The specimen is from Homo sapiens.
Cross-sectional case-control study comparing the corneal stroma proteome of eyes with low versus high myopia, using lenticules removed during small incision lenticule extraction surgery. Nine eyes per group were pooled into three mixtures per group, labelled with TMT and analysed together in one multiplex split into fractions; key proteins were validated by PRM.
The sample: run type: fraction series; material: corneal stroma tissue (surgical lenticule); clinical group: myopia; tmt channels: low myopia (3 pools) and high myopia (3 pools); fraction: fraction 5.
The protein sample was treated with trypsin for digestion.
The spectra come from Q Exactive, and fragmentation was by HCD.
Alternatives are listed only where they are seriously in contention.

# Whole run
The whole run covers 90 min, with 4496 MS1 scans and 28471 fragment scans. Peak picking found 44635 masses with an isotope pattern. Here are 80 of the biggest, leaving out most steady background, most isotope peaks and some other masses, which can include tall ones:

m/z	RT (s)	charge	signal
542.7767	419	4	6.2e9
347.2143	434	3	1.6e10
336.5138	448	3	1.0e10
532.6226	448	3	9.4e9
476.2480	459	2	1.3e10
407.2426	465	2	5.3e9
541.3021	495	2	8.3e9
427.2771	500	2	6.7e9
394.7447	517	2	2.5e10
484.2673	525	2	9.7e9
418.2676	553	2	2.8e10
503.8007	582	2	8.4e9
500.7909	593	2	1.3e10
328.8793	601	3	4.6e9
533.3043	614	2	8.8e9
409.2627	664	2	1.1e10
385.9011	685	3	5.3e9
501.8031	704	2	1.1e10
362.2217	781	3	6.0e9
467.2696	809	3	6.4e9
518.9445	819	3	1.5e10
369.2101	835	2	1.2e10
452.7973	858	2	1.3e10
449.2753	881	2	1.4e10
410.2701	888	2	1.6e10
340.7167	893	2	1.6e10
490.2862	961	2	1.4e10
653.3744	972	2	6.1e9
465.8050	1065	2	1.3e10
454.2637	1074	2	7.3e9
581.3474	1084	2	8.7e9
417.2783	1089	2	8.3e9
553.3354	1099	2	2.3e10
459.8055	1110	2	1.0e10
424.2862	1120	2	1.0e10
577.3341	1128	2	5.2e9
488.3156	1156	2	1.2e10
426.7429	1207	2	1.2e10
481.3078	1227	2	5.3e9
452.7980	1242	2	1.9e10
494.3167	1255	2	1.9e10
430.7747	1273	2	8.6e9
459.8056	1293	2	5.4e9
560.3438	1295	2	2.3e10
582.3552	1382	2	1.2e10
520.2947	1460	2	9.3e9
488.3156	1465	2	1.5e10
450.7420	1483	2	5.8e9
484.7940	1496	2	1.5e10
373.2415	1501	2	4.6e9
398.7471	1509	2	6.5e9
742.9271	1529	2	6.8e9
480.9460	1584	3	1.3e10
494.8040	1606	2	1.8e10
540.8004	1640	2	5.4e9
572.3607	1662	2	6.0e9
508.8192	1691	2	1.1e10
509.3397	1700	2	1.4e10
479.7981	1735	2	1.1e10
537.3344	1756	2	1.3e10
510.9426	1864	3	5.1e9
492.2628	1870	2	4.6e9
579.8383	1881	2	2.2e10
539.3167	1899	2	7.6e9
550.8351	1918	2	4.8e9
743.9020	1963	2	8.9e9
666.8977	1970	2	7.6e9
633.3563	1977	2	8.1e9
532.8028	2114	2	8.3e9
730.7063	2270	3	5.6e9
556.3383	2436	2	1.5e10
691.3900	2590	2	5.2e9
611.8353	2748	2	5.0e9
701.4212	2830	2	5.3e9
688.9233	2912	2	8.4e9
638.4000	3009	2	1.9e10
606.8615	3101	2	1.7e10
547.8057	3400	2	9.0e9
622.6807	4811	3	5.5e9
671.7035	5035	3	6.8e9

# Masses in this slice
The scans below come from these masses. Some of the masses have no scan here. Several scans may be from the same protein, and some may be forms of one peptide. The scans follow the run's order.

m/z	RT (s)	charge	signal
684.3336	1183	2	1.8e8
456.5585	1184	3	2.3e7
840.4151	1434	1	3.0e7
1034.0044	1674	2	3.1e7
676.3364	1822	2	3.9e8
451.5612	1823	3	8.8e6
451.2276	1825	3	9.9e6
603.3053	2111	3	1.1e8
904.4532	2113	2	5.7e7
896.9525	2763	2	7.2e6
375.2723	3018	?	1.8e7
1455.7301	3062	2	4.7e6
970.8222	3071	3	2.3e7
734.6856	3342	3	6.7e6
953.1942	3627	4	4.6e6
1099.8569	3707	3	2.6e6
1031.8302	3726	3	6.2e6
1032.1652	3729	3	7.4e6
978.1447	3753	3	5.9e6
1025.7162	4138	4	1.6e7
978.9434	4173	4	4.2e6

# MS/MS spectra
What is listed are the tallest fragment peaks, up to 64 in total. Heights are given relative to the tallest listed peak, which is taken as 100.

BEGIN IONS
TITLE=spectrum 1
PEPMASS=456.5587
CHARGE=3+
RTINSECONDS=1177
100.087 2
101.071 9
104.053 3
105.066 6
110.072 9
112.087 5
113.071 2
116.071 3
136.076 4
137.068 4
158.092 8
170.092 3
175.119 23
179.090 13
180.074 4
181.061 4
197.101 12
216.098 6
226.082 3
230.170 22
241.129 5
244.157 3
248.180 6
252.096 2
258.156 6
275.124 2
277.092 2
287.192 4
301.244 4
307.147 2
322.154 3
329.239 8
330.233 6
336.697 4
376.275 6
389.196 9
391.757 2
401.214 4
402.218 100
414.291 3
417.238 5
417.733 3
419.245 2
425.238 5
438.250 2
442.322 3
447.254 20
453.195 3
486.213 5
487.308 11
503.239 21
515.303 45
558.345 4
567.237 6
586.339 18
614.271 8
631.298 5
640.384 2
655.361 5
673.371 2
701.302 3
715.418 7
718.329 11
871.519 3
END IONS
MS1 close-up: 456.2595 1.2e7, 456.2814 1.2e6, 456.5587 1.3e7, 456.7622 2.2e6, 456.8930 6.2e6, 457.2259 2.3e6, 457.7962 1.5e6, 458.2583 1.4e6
Labelled peaks:
402.22 → b2
515.30 → b3
175.12 → y1
230.17 → whole tag
503.24 → y4-64
586.34 → b4
487.31 → a3
718.33 → y6-64
389.20 → y3-64
101.07 → immonium Q
158.09 → y1-17
258.16 → y2-64
567.24 → y4
216.10 → internal-SQ
631.30 → y5-64
655.36 → b5-18
112.09 → immonium R-17
558.35 → a4
287.19 → b1
322.15 → y2
104.05 → immonium M
453.20 → y3
673.37 → b5
Likeliest peptide: [+229.1629]-GDIASQNMM[+15.9949]R 0.85; alternatively [+229.1629]-GDIASQNM[+15.9949]MR 0.15
The fragments leave the site open.
From: Collagen alpha-1(XII) chain (COL12A1, Q99715)

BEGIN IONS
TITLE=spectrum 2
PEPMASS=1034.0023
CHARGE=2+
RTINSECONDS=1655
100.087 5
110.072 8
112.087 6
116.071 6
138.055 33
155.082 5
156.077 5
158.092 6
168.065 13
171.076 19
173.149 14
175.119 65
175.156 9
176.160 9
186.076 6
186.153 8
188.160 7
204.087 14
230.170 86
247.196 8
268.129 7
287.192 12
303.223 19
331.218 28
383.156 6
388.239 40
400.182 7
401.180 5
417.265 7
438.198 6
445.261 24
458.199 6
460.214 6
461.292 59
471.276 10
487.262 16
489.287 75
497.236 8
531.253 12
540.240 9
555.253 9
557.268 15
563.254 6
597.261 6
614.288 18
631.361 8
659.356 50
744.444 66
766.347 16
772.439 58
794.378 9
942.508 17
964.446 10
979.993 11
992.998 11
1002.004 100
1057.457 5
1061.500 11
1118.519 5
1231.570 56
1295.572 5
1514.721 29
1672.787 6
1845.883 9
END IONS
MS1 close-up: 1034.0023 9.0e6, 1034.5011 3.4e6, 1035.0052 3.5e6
Labelled peaks:
1002.00 → prec-64^2
230.17 → whole tag
489.29 → b3
744.44 → a6
175.12 → y1
461.29 → a3
772.44 → b6
1231.57 → y13-64
659.36 → b5
388.24 → b2
1514.72 → y16-64
331.22 → b1
303.22 → a1
171.08 → internal-P[+15.9949]G
614.29 → y6
942.51 → b8
557.27 → y5
531.25 → y11-64^2
1061.50 → y11-64
964.45 → y10-64
471.28 → b3-18
540.24 → y5-17
794.38 → y8-64
631.36 → a5
268.13 → internal-P[+15.9949]GP
563.25 → y11^2
597.26 → y6-17
458.20 → y9^2
112.09 → immonium R-17
438.20 → internal-P[+15.9949]GPP[+15.9949]G
460.21 → y4
1672.79 → y18-64
158.09 → y1-17
383.16 → internal-PP[+15.9949]GD
1295.57 → y13
155.08 → internal-GP
1118.52 → y12-64
Likeliest peptide: [+229.1629]-TGTP[+15.9949]GLP[+15.9949]GPP[+15.9949]GPM[+15.9949]GPP[+15.9949]GDR 0.25; alternatively [+229.1629]-TGTP[+15.9949]GLP[+15.9949]GP[+15.9949]P[+15.9949]GPMGPP[+15.9949]GDR 0.20; alternatively [+229.1629]-TGTP[+15.9949]GLP[+15.9949]GPP[+15.9949]GP[+15.9949]MGPP[+15.9949]GDR 0.20; alternatively other 0.35
The fragments leave the site open.
From: Collagen alpha-1(XII) chain (COL12A1, Q99715), if the peptide is right

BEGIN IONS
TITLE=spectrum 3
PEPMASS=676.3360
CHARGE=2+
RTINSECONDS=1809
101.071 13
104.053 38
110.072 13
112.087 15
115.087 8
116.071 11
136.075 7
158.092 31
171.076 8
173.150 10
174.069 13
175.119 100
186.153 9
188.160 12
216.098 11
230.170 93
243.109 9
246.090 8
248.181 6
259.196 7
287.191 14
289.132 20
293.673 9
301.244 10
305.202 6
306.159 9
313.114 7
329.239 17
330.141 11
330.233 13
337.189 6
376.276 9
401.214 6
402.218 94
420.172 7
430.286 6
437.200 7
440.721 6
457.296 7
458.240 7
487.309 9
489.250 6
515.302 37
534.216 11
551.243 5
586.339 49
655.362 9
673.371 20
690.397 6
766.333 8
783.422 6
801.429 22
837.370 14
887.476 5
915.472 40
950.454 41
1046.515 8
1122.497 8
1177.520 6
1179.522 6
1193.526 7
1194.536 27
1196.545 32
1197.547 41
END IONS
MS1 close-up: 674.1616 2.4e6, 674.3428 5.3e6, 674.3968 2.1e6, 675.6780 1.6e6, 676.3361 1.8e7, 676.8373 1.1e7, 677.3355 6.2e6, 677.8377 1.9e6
Against scan 1, this peptide measures about 16.00 Da lighter. The peaks in common include that scan's b1, b2, b3, b4, b5 and y1. Shifted by that mass: scan 1's y2 to 306.16, y3 to 437.20, y4 to 551.24.
Labelled peaks:
175.12 → y1
402.22 → b2
230.17 → whole tag
586.34 → b4
950.45 → y8
915.47 → b7
104.05 → immonium M
515.30 → b3
158.09 → y1-17
801.43 → b6
673.37 → b5
289.13 → y2-17
112.09 → immonium R-17
837.37 → y7
287.19 → b1
101.07 → immonium Q
216.10 → internal-SQ
330.14 → internal-SQN
534.22 → y4-17
306.16 → y2
243.11 → internal-QN
655.36 → b5-18
487.31 → a3
1046.52 → b8
766.33 → y6
246.09 → internal-NM
259.20 → a1
437.20 → y3
420.17 → y3-17
783.42 → b6-18
551.24 → y4
887.48 → a7
Likeliest peptide: [+229.1629]-GDIASQNMMR 0.99
From: Collagen alpha-1(XII) chain (COL12A1, Q99715)

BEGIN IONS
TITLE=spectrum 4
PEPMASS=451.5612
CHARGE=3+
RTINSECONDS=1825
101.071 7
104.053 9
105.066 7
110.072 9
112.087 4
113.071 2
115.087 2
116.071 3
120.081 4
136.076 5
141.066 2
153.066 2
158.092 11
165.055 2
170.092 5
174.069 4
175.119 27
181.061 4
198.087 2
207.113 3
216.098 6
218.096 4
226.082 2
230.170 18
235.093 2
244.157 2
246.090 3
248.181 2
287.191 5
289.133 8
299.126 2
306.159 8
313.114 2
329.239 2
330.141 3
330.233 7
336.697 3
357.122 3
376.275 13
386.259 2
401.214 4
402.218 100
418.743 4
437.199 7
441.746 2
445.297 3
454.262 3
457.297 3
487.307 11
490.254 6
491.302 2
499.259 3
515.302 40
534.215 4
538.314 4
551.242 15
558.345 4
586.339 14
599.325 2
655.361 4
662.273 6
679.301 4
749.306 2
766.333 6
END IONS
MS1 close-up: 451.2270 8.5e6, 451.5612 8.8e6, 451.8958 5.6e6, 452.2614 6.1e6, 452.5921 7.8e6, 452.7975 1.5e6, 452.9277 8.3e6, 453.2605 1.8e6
Labelled peaks:
402.22 → b2
515.30 → b3
175.12 → y1
230.17 → whole tag
551.24 → y4
586.34 → b4
487.31 → a3
158.09 → y1-17
104.05 → immonium M
306.16 → y2
289.13 → y2-17
437.20 → y3
101.07 → immonium Q
216.10 → internal-SQ
766.33 → y6
662.27 → y5-17
287.19 → b1
558.35 → a4
534.22 → y4-17
655.36 → b5-18
679.30 → y5
218.10 → internal-NM-28
112.09 → immonium R-17
246.09 → internal-NM
330.14 → internal-SQN
198.09 → internal-SQ-18
749.31 → y6-17
Likeliest peptide: [+229.1629]-GDIASQNMMR selected as M+1 0.99
From: Collagen alpha-1(XII) chain (COL12A1, Q99715)

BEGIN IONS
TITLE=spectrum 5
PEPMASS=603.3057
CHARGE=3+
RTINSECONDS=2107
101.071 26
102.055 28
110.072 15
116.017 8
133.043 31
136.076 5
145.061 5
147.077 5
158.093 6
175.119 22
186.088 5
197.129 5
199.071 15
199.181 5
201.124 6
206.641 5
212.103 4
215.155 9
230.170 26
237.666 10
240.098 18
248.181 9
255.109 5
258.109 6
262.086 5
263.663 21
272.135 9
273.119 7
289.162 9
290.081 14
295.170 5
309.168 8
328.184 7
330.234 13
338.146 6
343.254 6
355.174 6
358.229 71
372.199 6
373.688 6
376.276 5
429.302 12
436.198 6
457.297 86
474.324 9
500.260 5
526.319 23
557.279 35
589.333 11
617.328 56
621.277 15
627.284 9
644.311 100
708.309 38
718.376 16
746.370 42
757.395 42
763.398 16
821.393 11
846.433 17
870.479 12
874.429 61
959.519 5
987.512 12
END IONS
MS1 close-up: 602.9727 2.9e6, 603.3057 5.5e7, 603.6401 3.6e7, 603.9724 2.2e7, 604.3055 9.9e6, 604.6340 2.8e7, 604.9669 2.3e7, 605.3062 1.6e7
Labelled peaks:
644.31 → y6-64
457.30 → b2
358.23 → b1
874.43 → b5
617.33 → b3
746.37 → b4
757.40 → y7-64
708.31 → y6
557.28 → y5-64
133.04 → immonium C(cam)
102.06 → immonium E
101.07 → immonium Q
230.17 → whole tag
175.12 → y1
240.10 → internal-EQ-18
846.43 → a5
718.38 → a4
621.28 → y5
290.08 → internal-C[+57.0215]E
330.23 → a1
987.51 → b6
870.48 → y8-64
429.30 → a2
821.39 → y7
589.33 → a3
289.16 → y2
272.14 → y2-17
273.12 → internal-SGQ
258.11 → internal-EQ
372.20 → y3-64
436.20 → y3
201.12 → internal-IS
158.09 → y1-17
255.11 → internal-SGQ-18
500.26 → y4-64
145.06 → internal-SG
959.52 → a6
262.09 → internal-M[+15.9949]N
186.09 → internal-GQ
Likeliest peptide: [+229.1629]-QVC[+57.0215]EQLISGQM[+15.9949]NR 0.99
From: Collagen alpha-1(XII) chain (COL12A1, Q99715)

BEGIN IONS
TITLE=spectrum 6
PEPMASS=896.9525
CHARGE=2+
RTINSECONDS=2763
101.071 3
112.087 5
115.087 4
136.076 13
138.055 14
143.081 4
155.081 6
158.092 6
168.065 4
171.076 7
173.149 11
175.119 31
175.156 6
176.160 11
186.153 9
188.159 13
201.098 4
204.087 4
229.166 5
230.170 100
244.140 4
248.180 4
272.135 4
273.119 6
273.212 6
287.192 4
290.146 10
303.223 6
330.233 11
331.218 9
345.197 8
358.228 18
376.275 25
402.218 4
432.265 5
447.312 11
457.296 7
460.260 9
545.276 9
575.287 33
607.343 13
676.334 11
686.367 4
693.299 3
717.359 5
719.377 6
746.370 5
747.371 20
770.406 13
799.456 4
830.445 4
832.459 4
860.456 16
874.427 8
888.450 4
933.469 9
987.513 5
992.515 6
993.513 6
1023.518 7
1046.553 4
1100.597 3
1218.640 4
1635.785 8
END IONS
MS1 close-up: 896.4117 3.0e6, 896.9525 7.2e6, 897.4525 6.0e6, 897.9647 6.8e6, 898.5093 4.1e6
Compared with scan 5, this peptide measures about 15.00 Da lighter. The peaks in common include scan 5's b1, b2, b4, b5, b6 and y1. Moved by the same mass: scan 5's y6 to 693.30.
Labelled peaks:
230.17 → whole tag
175.12 → y1
358.23 → b1
330.23 → a1
290.15 → y2
874.43 → b5
457.30 → b2
273.12 → y2-17
158.09 → y1-17
987.51 → b6
112.09 → immonium R-17
746.37 → b4
272.14 → y2-18
693.30 → y6
101.07 → immonium Q
1100.60 → b7
Likeliest peptide: [+229.1629]-QVC[+57.0215]EQLISGQMN[+0.9840]R 0.85; alternatively other 0.15
From: Collagen alpha-1(XII) chain (COL12A1, Q99715)

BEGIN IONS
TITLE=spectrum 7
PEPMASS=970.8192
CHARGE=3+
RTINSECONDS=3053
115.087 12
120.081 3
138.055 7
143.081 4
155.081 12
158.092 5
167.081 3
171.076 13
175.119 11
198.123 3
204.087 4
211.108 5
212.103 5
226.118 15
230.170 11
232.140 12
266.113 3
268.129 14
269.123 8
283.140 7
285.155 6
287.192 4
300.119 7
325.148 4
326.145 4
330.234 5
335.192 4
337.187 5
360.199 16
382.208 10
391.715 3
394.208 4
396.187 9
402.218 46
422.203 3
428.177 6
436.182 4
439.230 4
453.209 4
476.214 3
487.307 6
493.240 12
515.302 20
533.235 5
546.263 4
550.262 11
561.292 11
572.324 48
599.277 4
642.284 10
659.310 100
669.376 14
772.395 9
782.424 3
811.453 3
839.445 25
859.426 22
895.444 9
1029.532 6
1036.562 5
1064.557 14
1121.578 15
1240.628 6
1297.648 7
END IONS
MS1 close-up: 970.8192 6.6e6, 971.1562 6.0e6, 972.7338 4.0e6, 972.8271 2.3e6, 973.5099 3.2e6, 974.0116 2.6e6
Labelled peaks:
659.31 → y6
572.32 → b4
402.22 → b2
839.45 → b7
859.43 → y8
515.30 → b3
360.20 → y3
1121.58 → b10
226.12 → internal-PQ
669.38 → b5
268.13 → internal-GPP[+15.9949]
1064.56 → b9
171.08 → internal-P[+15.9949]G
155.08 → internal-GP
232.14 → y2
493.24 → internal-PP[+15.9949]GPQ
230.17 → whole tag
175.12 → y1
550.26 → internal-PP[+15.9949]GPQG
382.21 → internal-PNGL
642.28 → y6-17
895.44 → y18^2
396.19 → internal-P[+15.9949]GPQ
772.40 → y7
269.12 → internal-GPN
283.14 → internal-GPQ
300.12 → internal-P[+15.9949]GE
1297.65 → y13
1029.53 → y10
1240.63 → y12
285.16 → internal-NGL
428.18 → internal-P[+15.9949]GEQ
487.31 → a3
211.11 → internal-PP[+15.9949]
1036.56 → a9
212.10 → internal-PN
158.09 → y1-17
453.21 → internal-P[+15.9949]GPQG
546.26 → y5
325.15 → internal-GPP[+15.9949]G
326.15 → internal-GPNG
287.19 → b1
143.08 → internal-P[+15.9949]G-28
811.45 → a7
782.42 → b6
198.12 → internal-PQ-28
Likeliest peptide: [+229.1629]-GDIGPP[+15.9949]GPQGPP[+15.9949]GPQGPNGLSIP[+15.9949]GEQGR 0.65; alternatively other 0.35
From: Collagen alpha-1(XII) chain (COL12A1, Q99715), if the peptide is right

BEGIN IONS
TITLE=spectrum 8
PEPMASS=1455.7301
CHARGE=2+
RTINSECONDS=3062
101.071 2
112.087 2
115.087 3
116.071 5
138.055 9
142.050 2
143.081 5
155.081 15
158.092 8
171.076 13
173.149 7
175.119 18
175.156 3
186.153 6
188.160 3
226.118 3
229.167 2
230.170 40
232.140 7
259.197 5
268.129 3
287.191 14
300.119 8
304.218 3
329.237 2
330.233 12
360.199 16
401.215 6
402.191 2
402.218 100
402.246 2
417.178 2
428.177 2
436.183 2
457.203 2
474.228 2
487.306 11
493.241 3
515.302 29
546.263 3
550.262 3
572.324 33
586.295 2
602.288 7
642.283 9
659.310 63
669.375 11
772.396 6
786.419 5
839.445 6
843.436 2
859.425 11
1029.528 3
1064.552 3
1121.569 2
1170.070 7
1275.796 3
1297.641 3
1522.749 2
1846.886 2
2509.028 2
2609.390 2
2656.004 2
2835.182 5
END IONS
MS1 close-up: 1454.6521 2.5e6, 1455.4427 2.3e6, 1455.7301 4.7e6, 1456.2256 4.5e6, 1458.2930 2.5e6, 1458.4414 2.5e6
Labelled peaks:
402.22 → b2
659.31 → y6
230.17 → whole tag
572.32 → b4
515.30 → b3
175.12 → y1
360.20 → y3
155.08 → internal-GP
287.19 → b1
171.08 → internal-P[+15.9949]G
669.38 → b5
859.43 → y8
487.31 → a3
642.28 → y6-17
158.09 → y1-17
300.12 → internal-P[+15.9949]GE
232.14 → y2
1170.07 → y24^2
772.40 → y7
839.45 → b7
143.08 → internal-P[+15.9949]G-28
259.20 → a1
226.12 → internal-PQ
493.24 → internal-PP[+15.9949]GPQ
546.26 → y5
1297.64 → y13
1029.53 → y10
268.13 → internal-GPP[+15.9949]
1064.55 → b9
550.26 → internal-PP[+15.9949]GPQG
428.18 → internal-P[+15.9949]GEQ
1121.57 → b10
101.07 → immonium Q
112.09 → immonium R-17
1522.75 → y15
1846.89 → y19
Likeliest peptide: [+229.1629]-GDIGPP[+15.9949]GPQGPP[+15.9949]GPQGPNGLSIP[+15.9949]GEQGR 0.70; alternatively other 0.30
From: Collagen alpha-1(XII) chain (COL12A1, Q99715), if the peptide is right

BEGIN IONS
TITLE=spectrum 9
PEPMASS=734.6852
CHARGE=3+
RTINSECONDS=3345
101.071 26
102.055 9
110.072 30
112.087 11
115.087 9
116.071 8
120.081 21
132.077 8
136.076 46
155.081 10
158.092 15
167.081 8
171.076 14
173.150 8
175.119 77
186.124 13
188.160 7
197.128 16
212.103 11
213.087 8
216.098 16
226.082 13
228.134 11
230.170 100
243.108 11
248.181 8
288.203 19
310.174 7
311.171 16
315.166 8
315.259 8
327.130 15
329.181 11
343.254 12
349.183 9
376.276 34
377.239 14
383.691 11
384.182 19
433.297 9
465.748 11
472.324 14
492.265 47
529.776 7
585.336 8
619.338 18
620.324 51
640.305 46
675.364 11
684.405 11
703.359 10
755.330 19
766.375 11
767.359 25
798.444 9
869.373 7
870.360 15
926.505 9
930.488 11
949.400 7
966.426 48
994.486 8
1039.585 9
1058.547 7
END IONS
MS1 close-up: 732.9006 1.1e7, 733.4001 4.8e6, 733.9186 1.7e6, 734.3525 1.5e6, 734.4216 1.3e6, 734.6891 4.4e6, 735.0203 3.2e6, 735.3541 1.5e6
Labelled peaks:
230.17 → whole tag
175.12 → y1
620.32 → b3
966.43 → y8
492.27 → b2
136.08 → immonium Y
640.31 → y5
101.07 → immonium Q
767.36 → b4
120.08 → immonium F
755.33 → y6
327.13 → internal-PND
158.09 → y1-17
377.24 → b1
930.49 → b6-64
112.09 → immonium R-17
703.36 → b4-64
349.18 → y3
994.49 → b6
949.40 → y8-17
869.37 → y7
1058.55 → b7-64
Likeliest peptide: [+229.1629]-FN[+0.9840]QM[+15.9949]LNQIPNDYQSSR selected as M+1 0.60; alternatively [+229.1629]-FN[+0.9840]QM[+15.9949]LNQ[+0.9840]IPNDYQSSR 0.25; alternatively other 0.15
From: Collagen alpha-1(XII) chain (COL12A1, Q99715)

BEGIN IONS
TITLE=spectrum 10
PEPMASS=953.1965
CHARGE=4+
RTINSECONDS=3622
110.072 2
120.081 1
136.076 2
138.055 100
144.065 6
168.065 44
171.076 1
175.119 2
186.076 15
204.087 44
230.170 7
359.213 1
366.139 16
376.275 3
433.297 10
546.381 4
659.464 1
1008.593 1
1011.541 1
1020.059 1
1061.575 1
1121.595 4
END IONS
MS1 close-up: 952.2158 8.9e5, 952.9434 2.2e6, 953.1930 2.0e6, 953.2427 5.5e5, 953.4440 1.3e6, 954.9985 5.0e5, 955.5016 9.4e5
Labelled peaks:
138.06 → ox HexNAc fragment
168.07 → ox HexNAc-2H2O
204.09 → ox HexNAc
366.14 → ox HexHexNAc
186.08 → ox HexNAc-H2O
433.30 → y2
230.17 → whole tag
144.07 → ox HexNAc fragment
546.38 → y3
1121.60 → Y1^2
376.28 → y1
136.08 → immonium Y
1008.59 → y7
359.21 → b1
659.46 → y4
1020.06 → Y0^2
Likeliest peptide: [+229.1629]-EAGNITTDGYEILGK[+229.1629] plus an N-glycan near 1769 Da; its composition is open, taking the precursor as the M+2 isotope peak 0.90
From: Collagen alpha-1(XII) chain (COL12A1, Q99715)

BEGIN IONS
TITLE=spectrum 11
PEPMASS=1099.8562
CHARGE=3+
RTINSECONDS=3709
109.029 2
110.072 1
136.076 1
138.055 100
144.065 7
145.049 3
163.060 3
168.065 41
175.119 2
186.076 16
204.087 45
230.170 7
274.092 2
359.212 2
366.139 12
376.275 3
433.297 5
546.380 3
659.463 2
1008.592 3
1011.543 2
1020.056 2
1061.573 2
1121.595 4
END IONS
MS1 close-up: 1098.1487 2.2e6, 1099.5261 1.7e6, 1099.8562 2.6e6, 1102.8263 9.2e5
Labelled peaks:
138.06 → ox HexNAc fragment
204.09 → ox HexNAc
168.07 → ox HexNAc-2H2O
186.08 → ox HexNAc-H2O
366.14 → ox HexHexNAc
230.17 → whole tag
144.07 → ox HexNAc fragment
433.30 → y2
1121.60 → Y1^2
546.38 → y3
376.28 → y1
1008.59 → y7
359.21 → b1
1020.06 → Y0^2
659.46 → y4
136.08 → immonium Y
Likeliest peptide: [+229.1629]-EAGN[+1257.4494]ITTDGYEILGK[+229.1629] selected as M+1 0.90
From: Collagen alpha-1(XII) chain (COL12A1, Q99715)

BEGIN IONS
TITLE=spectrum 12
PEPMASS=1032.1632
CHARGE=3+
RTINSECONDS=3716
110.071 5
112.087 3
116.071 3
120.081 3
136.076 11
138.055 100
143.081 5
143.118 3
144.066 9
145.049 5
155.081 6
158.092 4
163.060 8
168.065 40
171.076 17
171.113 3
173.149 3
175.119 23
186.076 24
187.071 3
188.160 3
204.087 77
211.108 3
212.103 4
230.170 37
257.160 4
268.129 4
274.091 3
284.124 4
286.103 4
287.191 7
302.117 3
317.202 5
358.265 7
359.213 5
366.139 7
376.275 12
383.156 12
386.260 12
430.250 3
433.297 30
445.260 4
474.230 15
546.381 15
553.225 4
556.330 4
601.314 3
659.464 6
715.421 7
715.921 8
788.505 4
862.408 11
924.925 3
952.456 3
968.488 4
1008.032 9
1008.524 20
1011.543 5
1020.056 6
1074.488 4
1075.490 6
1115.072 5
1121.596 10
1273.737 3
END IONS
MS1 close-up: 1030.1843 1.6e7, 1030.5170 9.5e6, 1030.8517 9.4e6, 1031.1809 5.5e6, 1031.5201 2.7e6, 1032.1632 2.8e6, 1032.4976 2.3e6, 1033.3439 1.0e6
Labelled peaks:
138.06 → ox HexNAc fragment
204.09 → ox HexNAc
168.07 → ox HexNAc-2H2O
230.17 → whole tag
433.30 → y2
186.08 → ox HexNAc-H2O
546.38 → y3
376.28 → y1
136.08 → immonium Y
1121.60 → Y1^2
144.07 → ox HexNAc fragment
366.14 → ox HexHexNAc
358.27 → y1-18
659.46 → y4
1020.06 → Y0^2
359.21 → b1
788.51 → y5
171.11 → internal-LG
430.25 → b2
601.31 → b4
143.12 → internal-LG-28
Likeliest peptide: [+229.1629]-EAGN[+1054.3700]ITTDGYEILGK[+229.1629] selected as M+1 0.90
From: Collagen alpha-1(XII) chain (COL12A1, Q99715)

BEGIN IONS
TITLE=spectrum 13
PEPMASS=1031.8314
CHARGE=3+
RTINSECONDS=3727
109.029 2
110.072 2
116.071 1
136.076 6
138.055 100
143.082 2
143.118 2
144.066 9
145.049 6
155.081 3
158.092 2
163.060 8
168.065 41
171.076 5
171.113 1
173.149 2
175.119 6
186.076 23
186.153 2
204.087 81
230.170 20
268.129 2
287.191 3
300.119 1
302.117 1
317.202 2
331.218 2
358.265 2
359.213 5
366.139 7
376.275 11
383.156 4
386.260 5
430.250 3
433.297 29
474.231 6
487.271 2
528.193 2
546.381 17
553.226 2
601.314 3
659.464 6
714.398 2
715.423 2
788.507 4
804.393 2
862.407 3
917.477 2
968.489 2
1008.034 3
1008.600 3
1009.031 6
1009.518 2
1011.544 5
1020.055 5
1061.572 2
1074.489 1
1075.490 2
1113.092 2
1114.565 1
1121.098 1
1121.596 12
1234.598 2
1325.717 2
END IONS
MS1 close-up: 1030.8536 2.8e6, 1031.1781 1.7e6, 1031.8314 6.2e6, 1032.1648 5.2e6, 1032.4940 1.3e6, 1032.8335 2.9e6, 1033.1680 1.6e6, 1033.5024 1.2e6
Labelled peaks:
138.06 → ox HexNAc fragment
204.09 → ox HexNAc
168.07 → ox HexNAc-2H2O
433.30 → y2
186.08 → ox HexNAc-H2O
230.17 → whole tag
546.38 → y3
1121.60 → Y1^2
376.28 → y1
144.07 → ox HexNAc fragment
366.14 → ox HexHexNAc
136.08 → immonium Y
659.46 → y4
1020.06 → Y0^2
359.21 → b1
788.51 → y5
601.31 → b4
1008.60 → y7
430.25 → b2
714.40 → b5
1325.72 → y10
358.27 → y1-18
487.27 → b3
331.22 → a1
143.12 → internal-LG-28
528.19 → ox Hex2HexNAc
171.11 → internal-LG
Likeliest peptide: [+229.1629]-EAGN[+1054.3700]ITTDGYEILGK[+229.1629] 0.90
From: Collagen alpha-1(XII) chain (COL12A1, Q99715)

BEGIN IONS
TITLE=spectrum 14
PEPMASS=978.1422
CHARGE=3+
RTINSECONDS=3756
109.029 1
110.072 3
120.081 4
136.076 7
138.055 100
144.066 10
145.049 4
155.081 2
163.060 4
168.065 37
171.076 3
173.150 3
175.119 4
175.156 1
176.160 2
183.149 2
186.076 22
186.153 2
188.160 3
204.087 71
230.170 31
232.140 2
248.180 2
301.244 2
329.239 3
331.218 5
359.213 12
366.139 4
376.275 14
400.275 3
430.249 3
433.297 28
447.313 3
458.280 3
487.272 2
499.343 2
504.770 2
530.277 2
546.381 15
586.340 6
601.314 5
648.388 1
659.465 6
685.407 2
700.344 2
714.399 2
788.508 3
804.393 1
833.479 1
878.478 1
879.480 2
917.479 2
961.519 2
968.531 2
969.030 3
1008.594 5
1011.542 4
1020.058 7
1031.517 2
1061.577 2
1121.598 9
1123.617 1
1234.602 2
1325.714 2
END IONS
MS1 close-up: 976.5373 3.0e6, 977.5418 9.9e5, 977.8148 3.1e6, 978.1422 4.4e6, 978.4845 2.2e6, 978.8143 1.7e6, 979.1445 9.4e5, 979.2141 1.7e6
Labelled peaks:
138.06 → ox HexNAc fragment
204.09 → ox HexNAc
168.07 → ox HexNAc-2H2O
230.17 → whole tag
433.30 → y2
186.08 → ox HexNAc-H2O
546.38 → y3
376.28 → y1
359.21 → b1
144.07 → ox HexNAc fragment
1121.60 → Y1^2
136.08 → immonium Y
1020.06 → Y0^2
659.47 → y4
331.22 → a1
1008.59 → y7
601.31 → b4
366.14 → ox HexHexNAc
788.51 → y5
430.25 → b2
714.40 → b5
1031.52 → b8
1325.71 → y10
487.27 → b3
1123.62 → y8
Likeliest peptide: [+229.1629]-EAGN[+892.3172]ITTDGYEILGK[+229.1629] selected as M+1 0.90
From: Collagen alpha-1(XII) chain (COL12A1, Q99715)

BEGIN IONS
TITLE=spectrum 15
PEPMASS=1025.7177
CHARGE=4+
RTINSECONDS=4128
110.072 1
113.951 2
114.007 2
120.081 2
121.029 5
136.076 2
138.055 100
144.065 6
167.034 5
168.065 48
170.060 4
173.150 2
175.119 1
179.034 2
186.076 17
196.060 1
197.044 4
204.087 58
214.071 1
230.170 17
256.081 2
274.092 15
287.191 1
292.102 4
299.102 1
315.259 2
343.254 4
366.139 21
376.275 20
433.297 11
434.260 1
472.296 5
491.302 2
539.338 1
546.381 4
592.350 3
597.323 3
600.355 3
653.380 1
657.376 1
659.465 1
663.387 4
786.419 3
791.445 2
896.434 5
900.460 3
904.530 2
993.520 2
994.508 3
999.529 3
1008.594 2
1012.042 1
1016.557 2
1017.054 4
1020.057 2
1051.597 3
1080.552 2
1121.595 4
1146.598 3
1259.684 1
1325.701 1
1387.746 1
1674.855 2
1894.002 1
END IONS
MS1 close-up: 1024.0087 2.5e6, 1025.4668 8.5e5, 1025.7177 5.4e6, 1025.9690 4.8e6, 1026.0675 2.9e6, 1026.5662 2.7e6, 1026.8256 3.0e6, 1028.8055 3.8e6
Labelled peaks:
138.06 → ox HexNAc fragment
204.09 → ox HexNAc
168.07 → ox HexNAc-2H2O
366.14 → ox HexHexNAc
376.28 → y1
186.08 → ox HexNAc-H2O
230.17 → whole tag
433.30 → y2
144.07 → ox HexNAc fragment
546.38 → y3
1121.60 → Y1^2
136.08 → immonium Y
1008.59 → y7
1020.06 → Y0^2
659.47 → y4
Likeliest peptide: [+229.1629]-EAGNITTDGYEILGK[+229.1629] with an N-glycan of about 2061 Da, composition not settled 0.90
From: Collagen alpha-1(XII) chain (COL12A1, Q99715)

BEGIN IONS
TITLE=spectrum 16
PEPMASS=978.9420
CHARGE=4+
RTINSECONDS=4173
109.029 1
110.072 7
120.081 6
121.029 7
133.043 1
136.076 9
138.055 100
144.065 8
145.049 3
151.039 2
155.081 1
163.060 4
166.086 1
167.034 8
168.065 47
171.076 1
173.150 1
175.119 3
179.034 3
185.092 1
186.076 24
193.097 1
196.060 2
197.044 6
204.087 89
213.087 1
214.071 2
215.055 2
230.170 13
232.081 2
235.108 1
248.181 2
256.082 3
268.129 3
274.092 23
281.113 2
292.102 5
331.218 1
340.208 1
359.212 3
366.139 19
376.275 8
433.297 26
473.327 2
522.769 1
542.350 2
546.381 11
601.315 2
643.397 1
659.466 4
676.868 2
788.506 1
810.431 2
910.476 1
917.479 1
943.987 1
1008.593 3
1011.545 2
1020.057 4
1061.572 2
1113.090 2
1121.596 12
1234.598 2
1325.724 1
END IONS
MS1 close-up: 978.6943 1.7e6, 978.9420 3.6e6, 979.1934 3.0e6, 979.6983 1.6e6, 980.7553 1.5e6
Labelled peaks:
138.06 → ox HexNAc fragment
204.09 → ox HexNAc
168.07 → ox HexNAc-2H2O
433.30 → y2
186.08 → ox HexNAc-H2O
274.09 → ox NeuAc-H2O
366.14 → ox HexHexNAc
230.17 → whole tag
1121.60 → Y1^2
546.38 → y3
136.08 → immonium Y
144.07 → ox HexNAc fragment
376.28 → y1
292.10 → ox NeuAc
659.47 → y4
1020.06 → Y0^2
1008.59 → y7
359.21 → b1
601.32 → b4
788.51 → y5
1325.72 → y10
331.22 → a1
Likeliest peptide: [+229.1629]-EAGN[+1872.6505]ITTDGYEILGK[+229.1629] selected as M+1 0.90
From: Collagen alpha-1(XII) chain (COL12A1, Q99715)

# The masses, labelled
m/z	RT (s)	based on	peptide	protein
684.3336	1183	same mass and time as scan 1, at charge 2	[+229.1629]-GDIASQNMM[+15.9949]R (site uncertain)	COL12A1
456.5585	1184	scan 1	[+229.1629]-GDIASQNMM[+15.9949]R (site uncertain)	COL12A1
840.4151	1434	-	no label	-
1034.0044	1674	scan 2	[+229.1629]-TGTP[+15.9949]GLP[+15.9949]GPP[+15.9949]GPM[+15.9949]GPP[+15.9949]GDR (only a guess)	COL12A1, if the peptide is right
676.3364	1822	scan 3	[+229.1629]-GDIASQNMMR	COL12A1
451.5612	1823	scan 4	[+229.1629]-GDIASQNMMR selected as M+1	COL12A1
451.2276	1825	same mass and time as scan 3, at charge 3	[+229.1629]-GDIASQNMMR	COL12A1
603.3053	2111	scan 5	[+229.1629]-QVC[+57.0215]EQLISGQM[+15.9949]NR	COL12A1
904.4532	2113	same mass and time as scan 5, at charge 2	[+229.1629]-QVC[+57.0215]EQLISGQM[+15.9949]NR	COL12A1
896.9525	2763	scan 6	[+229.1629]-QVC[+57.0215]EQLISGQMN[+0.9840]R	COL12A1
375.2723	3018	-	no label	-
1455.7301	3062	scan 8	[+229.1629]-GDIGPP[+15.9949]GPQGPP[+15.9949]GPQGPNGLSIP[+15.9949]GEQGR (uncertain)	COL12A1, if the peptide is right
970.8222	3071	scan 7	[+229.1629]-GDIGPP[+15.9949]GPQGPP[+15.9949]GPQGPNGLSIP[+15.9949]GEQGR (uncertain)	COL12A1, if the peptide is right
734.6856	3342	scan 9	[+229.1629]-FN[+0.9840]QM[+15.9949]LNQIPNDYQSSR selected as M+1 (modification uncertain)	COL12A1
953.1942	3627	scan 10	[+229.1629]-EAGNITTDGYEILGK[+229.1629], glycosylated (about 1769 Da of glycan, composition uncertain), taking the precursor as the M+2 isotope peak	COL12A1
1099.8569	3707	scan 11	[+229.1629]-EAGN[+1257.4494]ITTDGYEILGK[+229.1629] selected as M+1	COL12A1
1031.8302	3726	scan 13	[+229.1629]-EAGN[+1054.3700]ITTDGYEILGK[+229.1629]	COL12A1
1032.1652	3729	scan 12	[+229.1629]-EAGN[+1054.3700]ITTDGYEILGK[+229.1629] selected as M+1	COL12A1
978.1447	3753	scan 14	[+229.1629]-EAGN[+892.3172]ITTDGYEILGK[+229.1629] selected as M+1	COL12A1
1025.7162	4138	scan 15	[+229.1629]-EAGNITTDGYEILGK[+229.1629], glycosylated (about 2061 Da of glycan, composition uncertain)	COL12A1
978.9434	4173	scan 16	[+229.1629]-EAGN[+1872.6505]ITTDGYEILGK[+229.1629] selected as M+1	COL12A1

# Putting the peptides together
- Scans 1, 3, 4, 5, 6, 9, 10, 11, 12, 13, 14, 15 and 16: 4 peptides of Collagen alpha-1(XII) chain (COL12A1, Q99715). These scans cover residues 2676-2690, 2896-2905 and 2910-2938 of its 3063 residues. Scans 2, 7 and 8 may belong here too.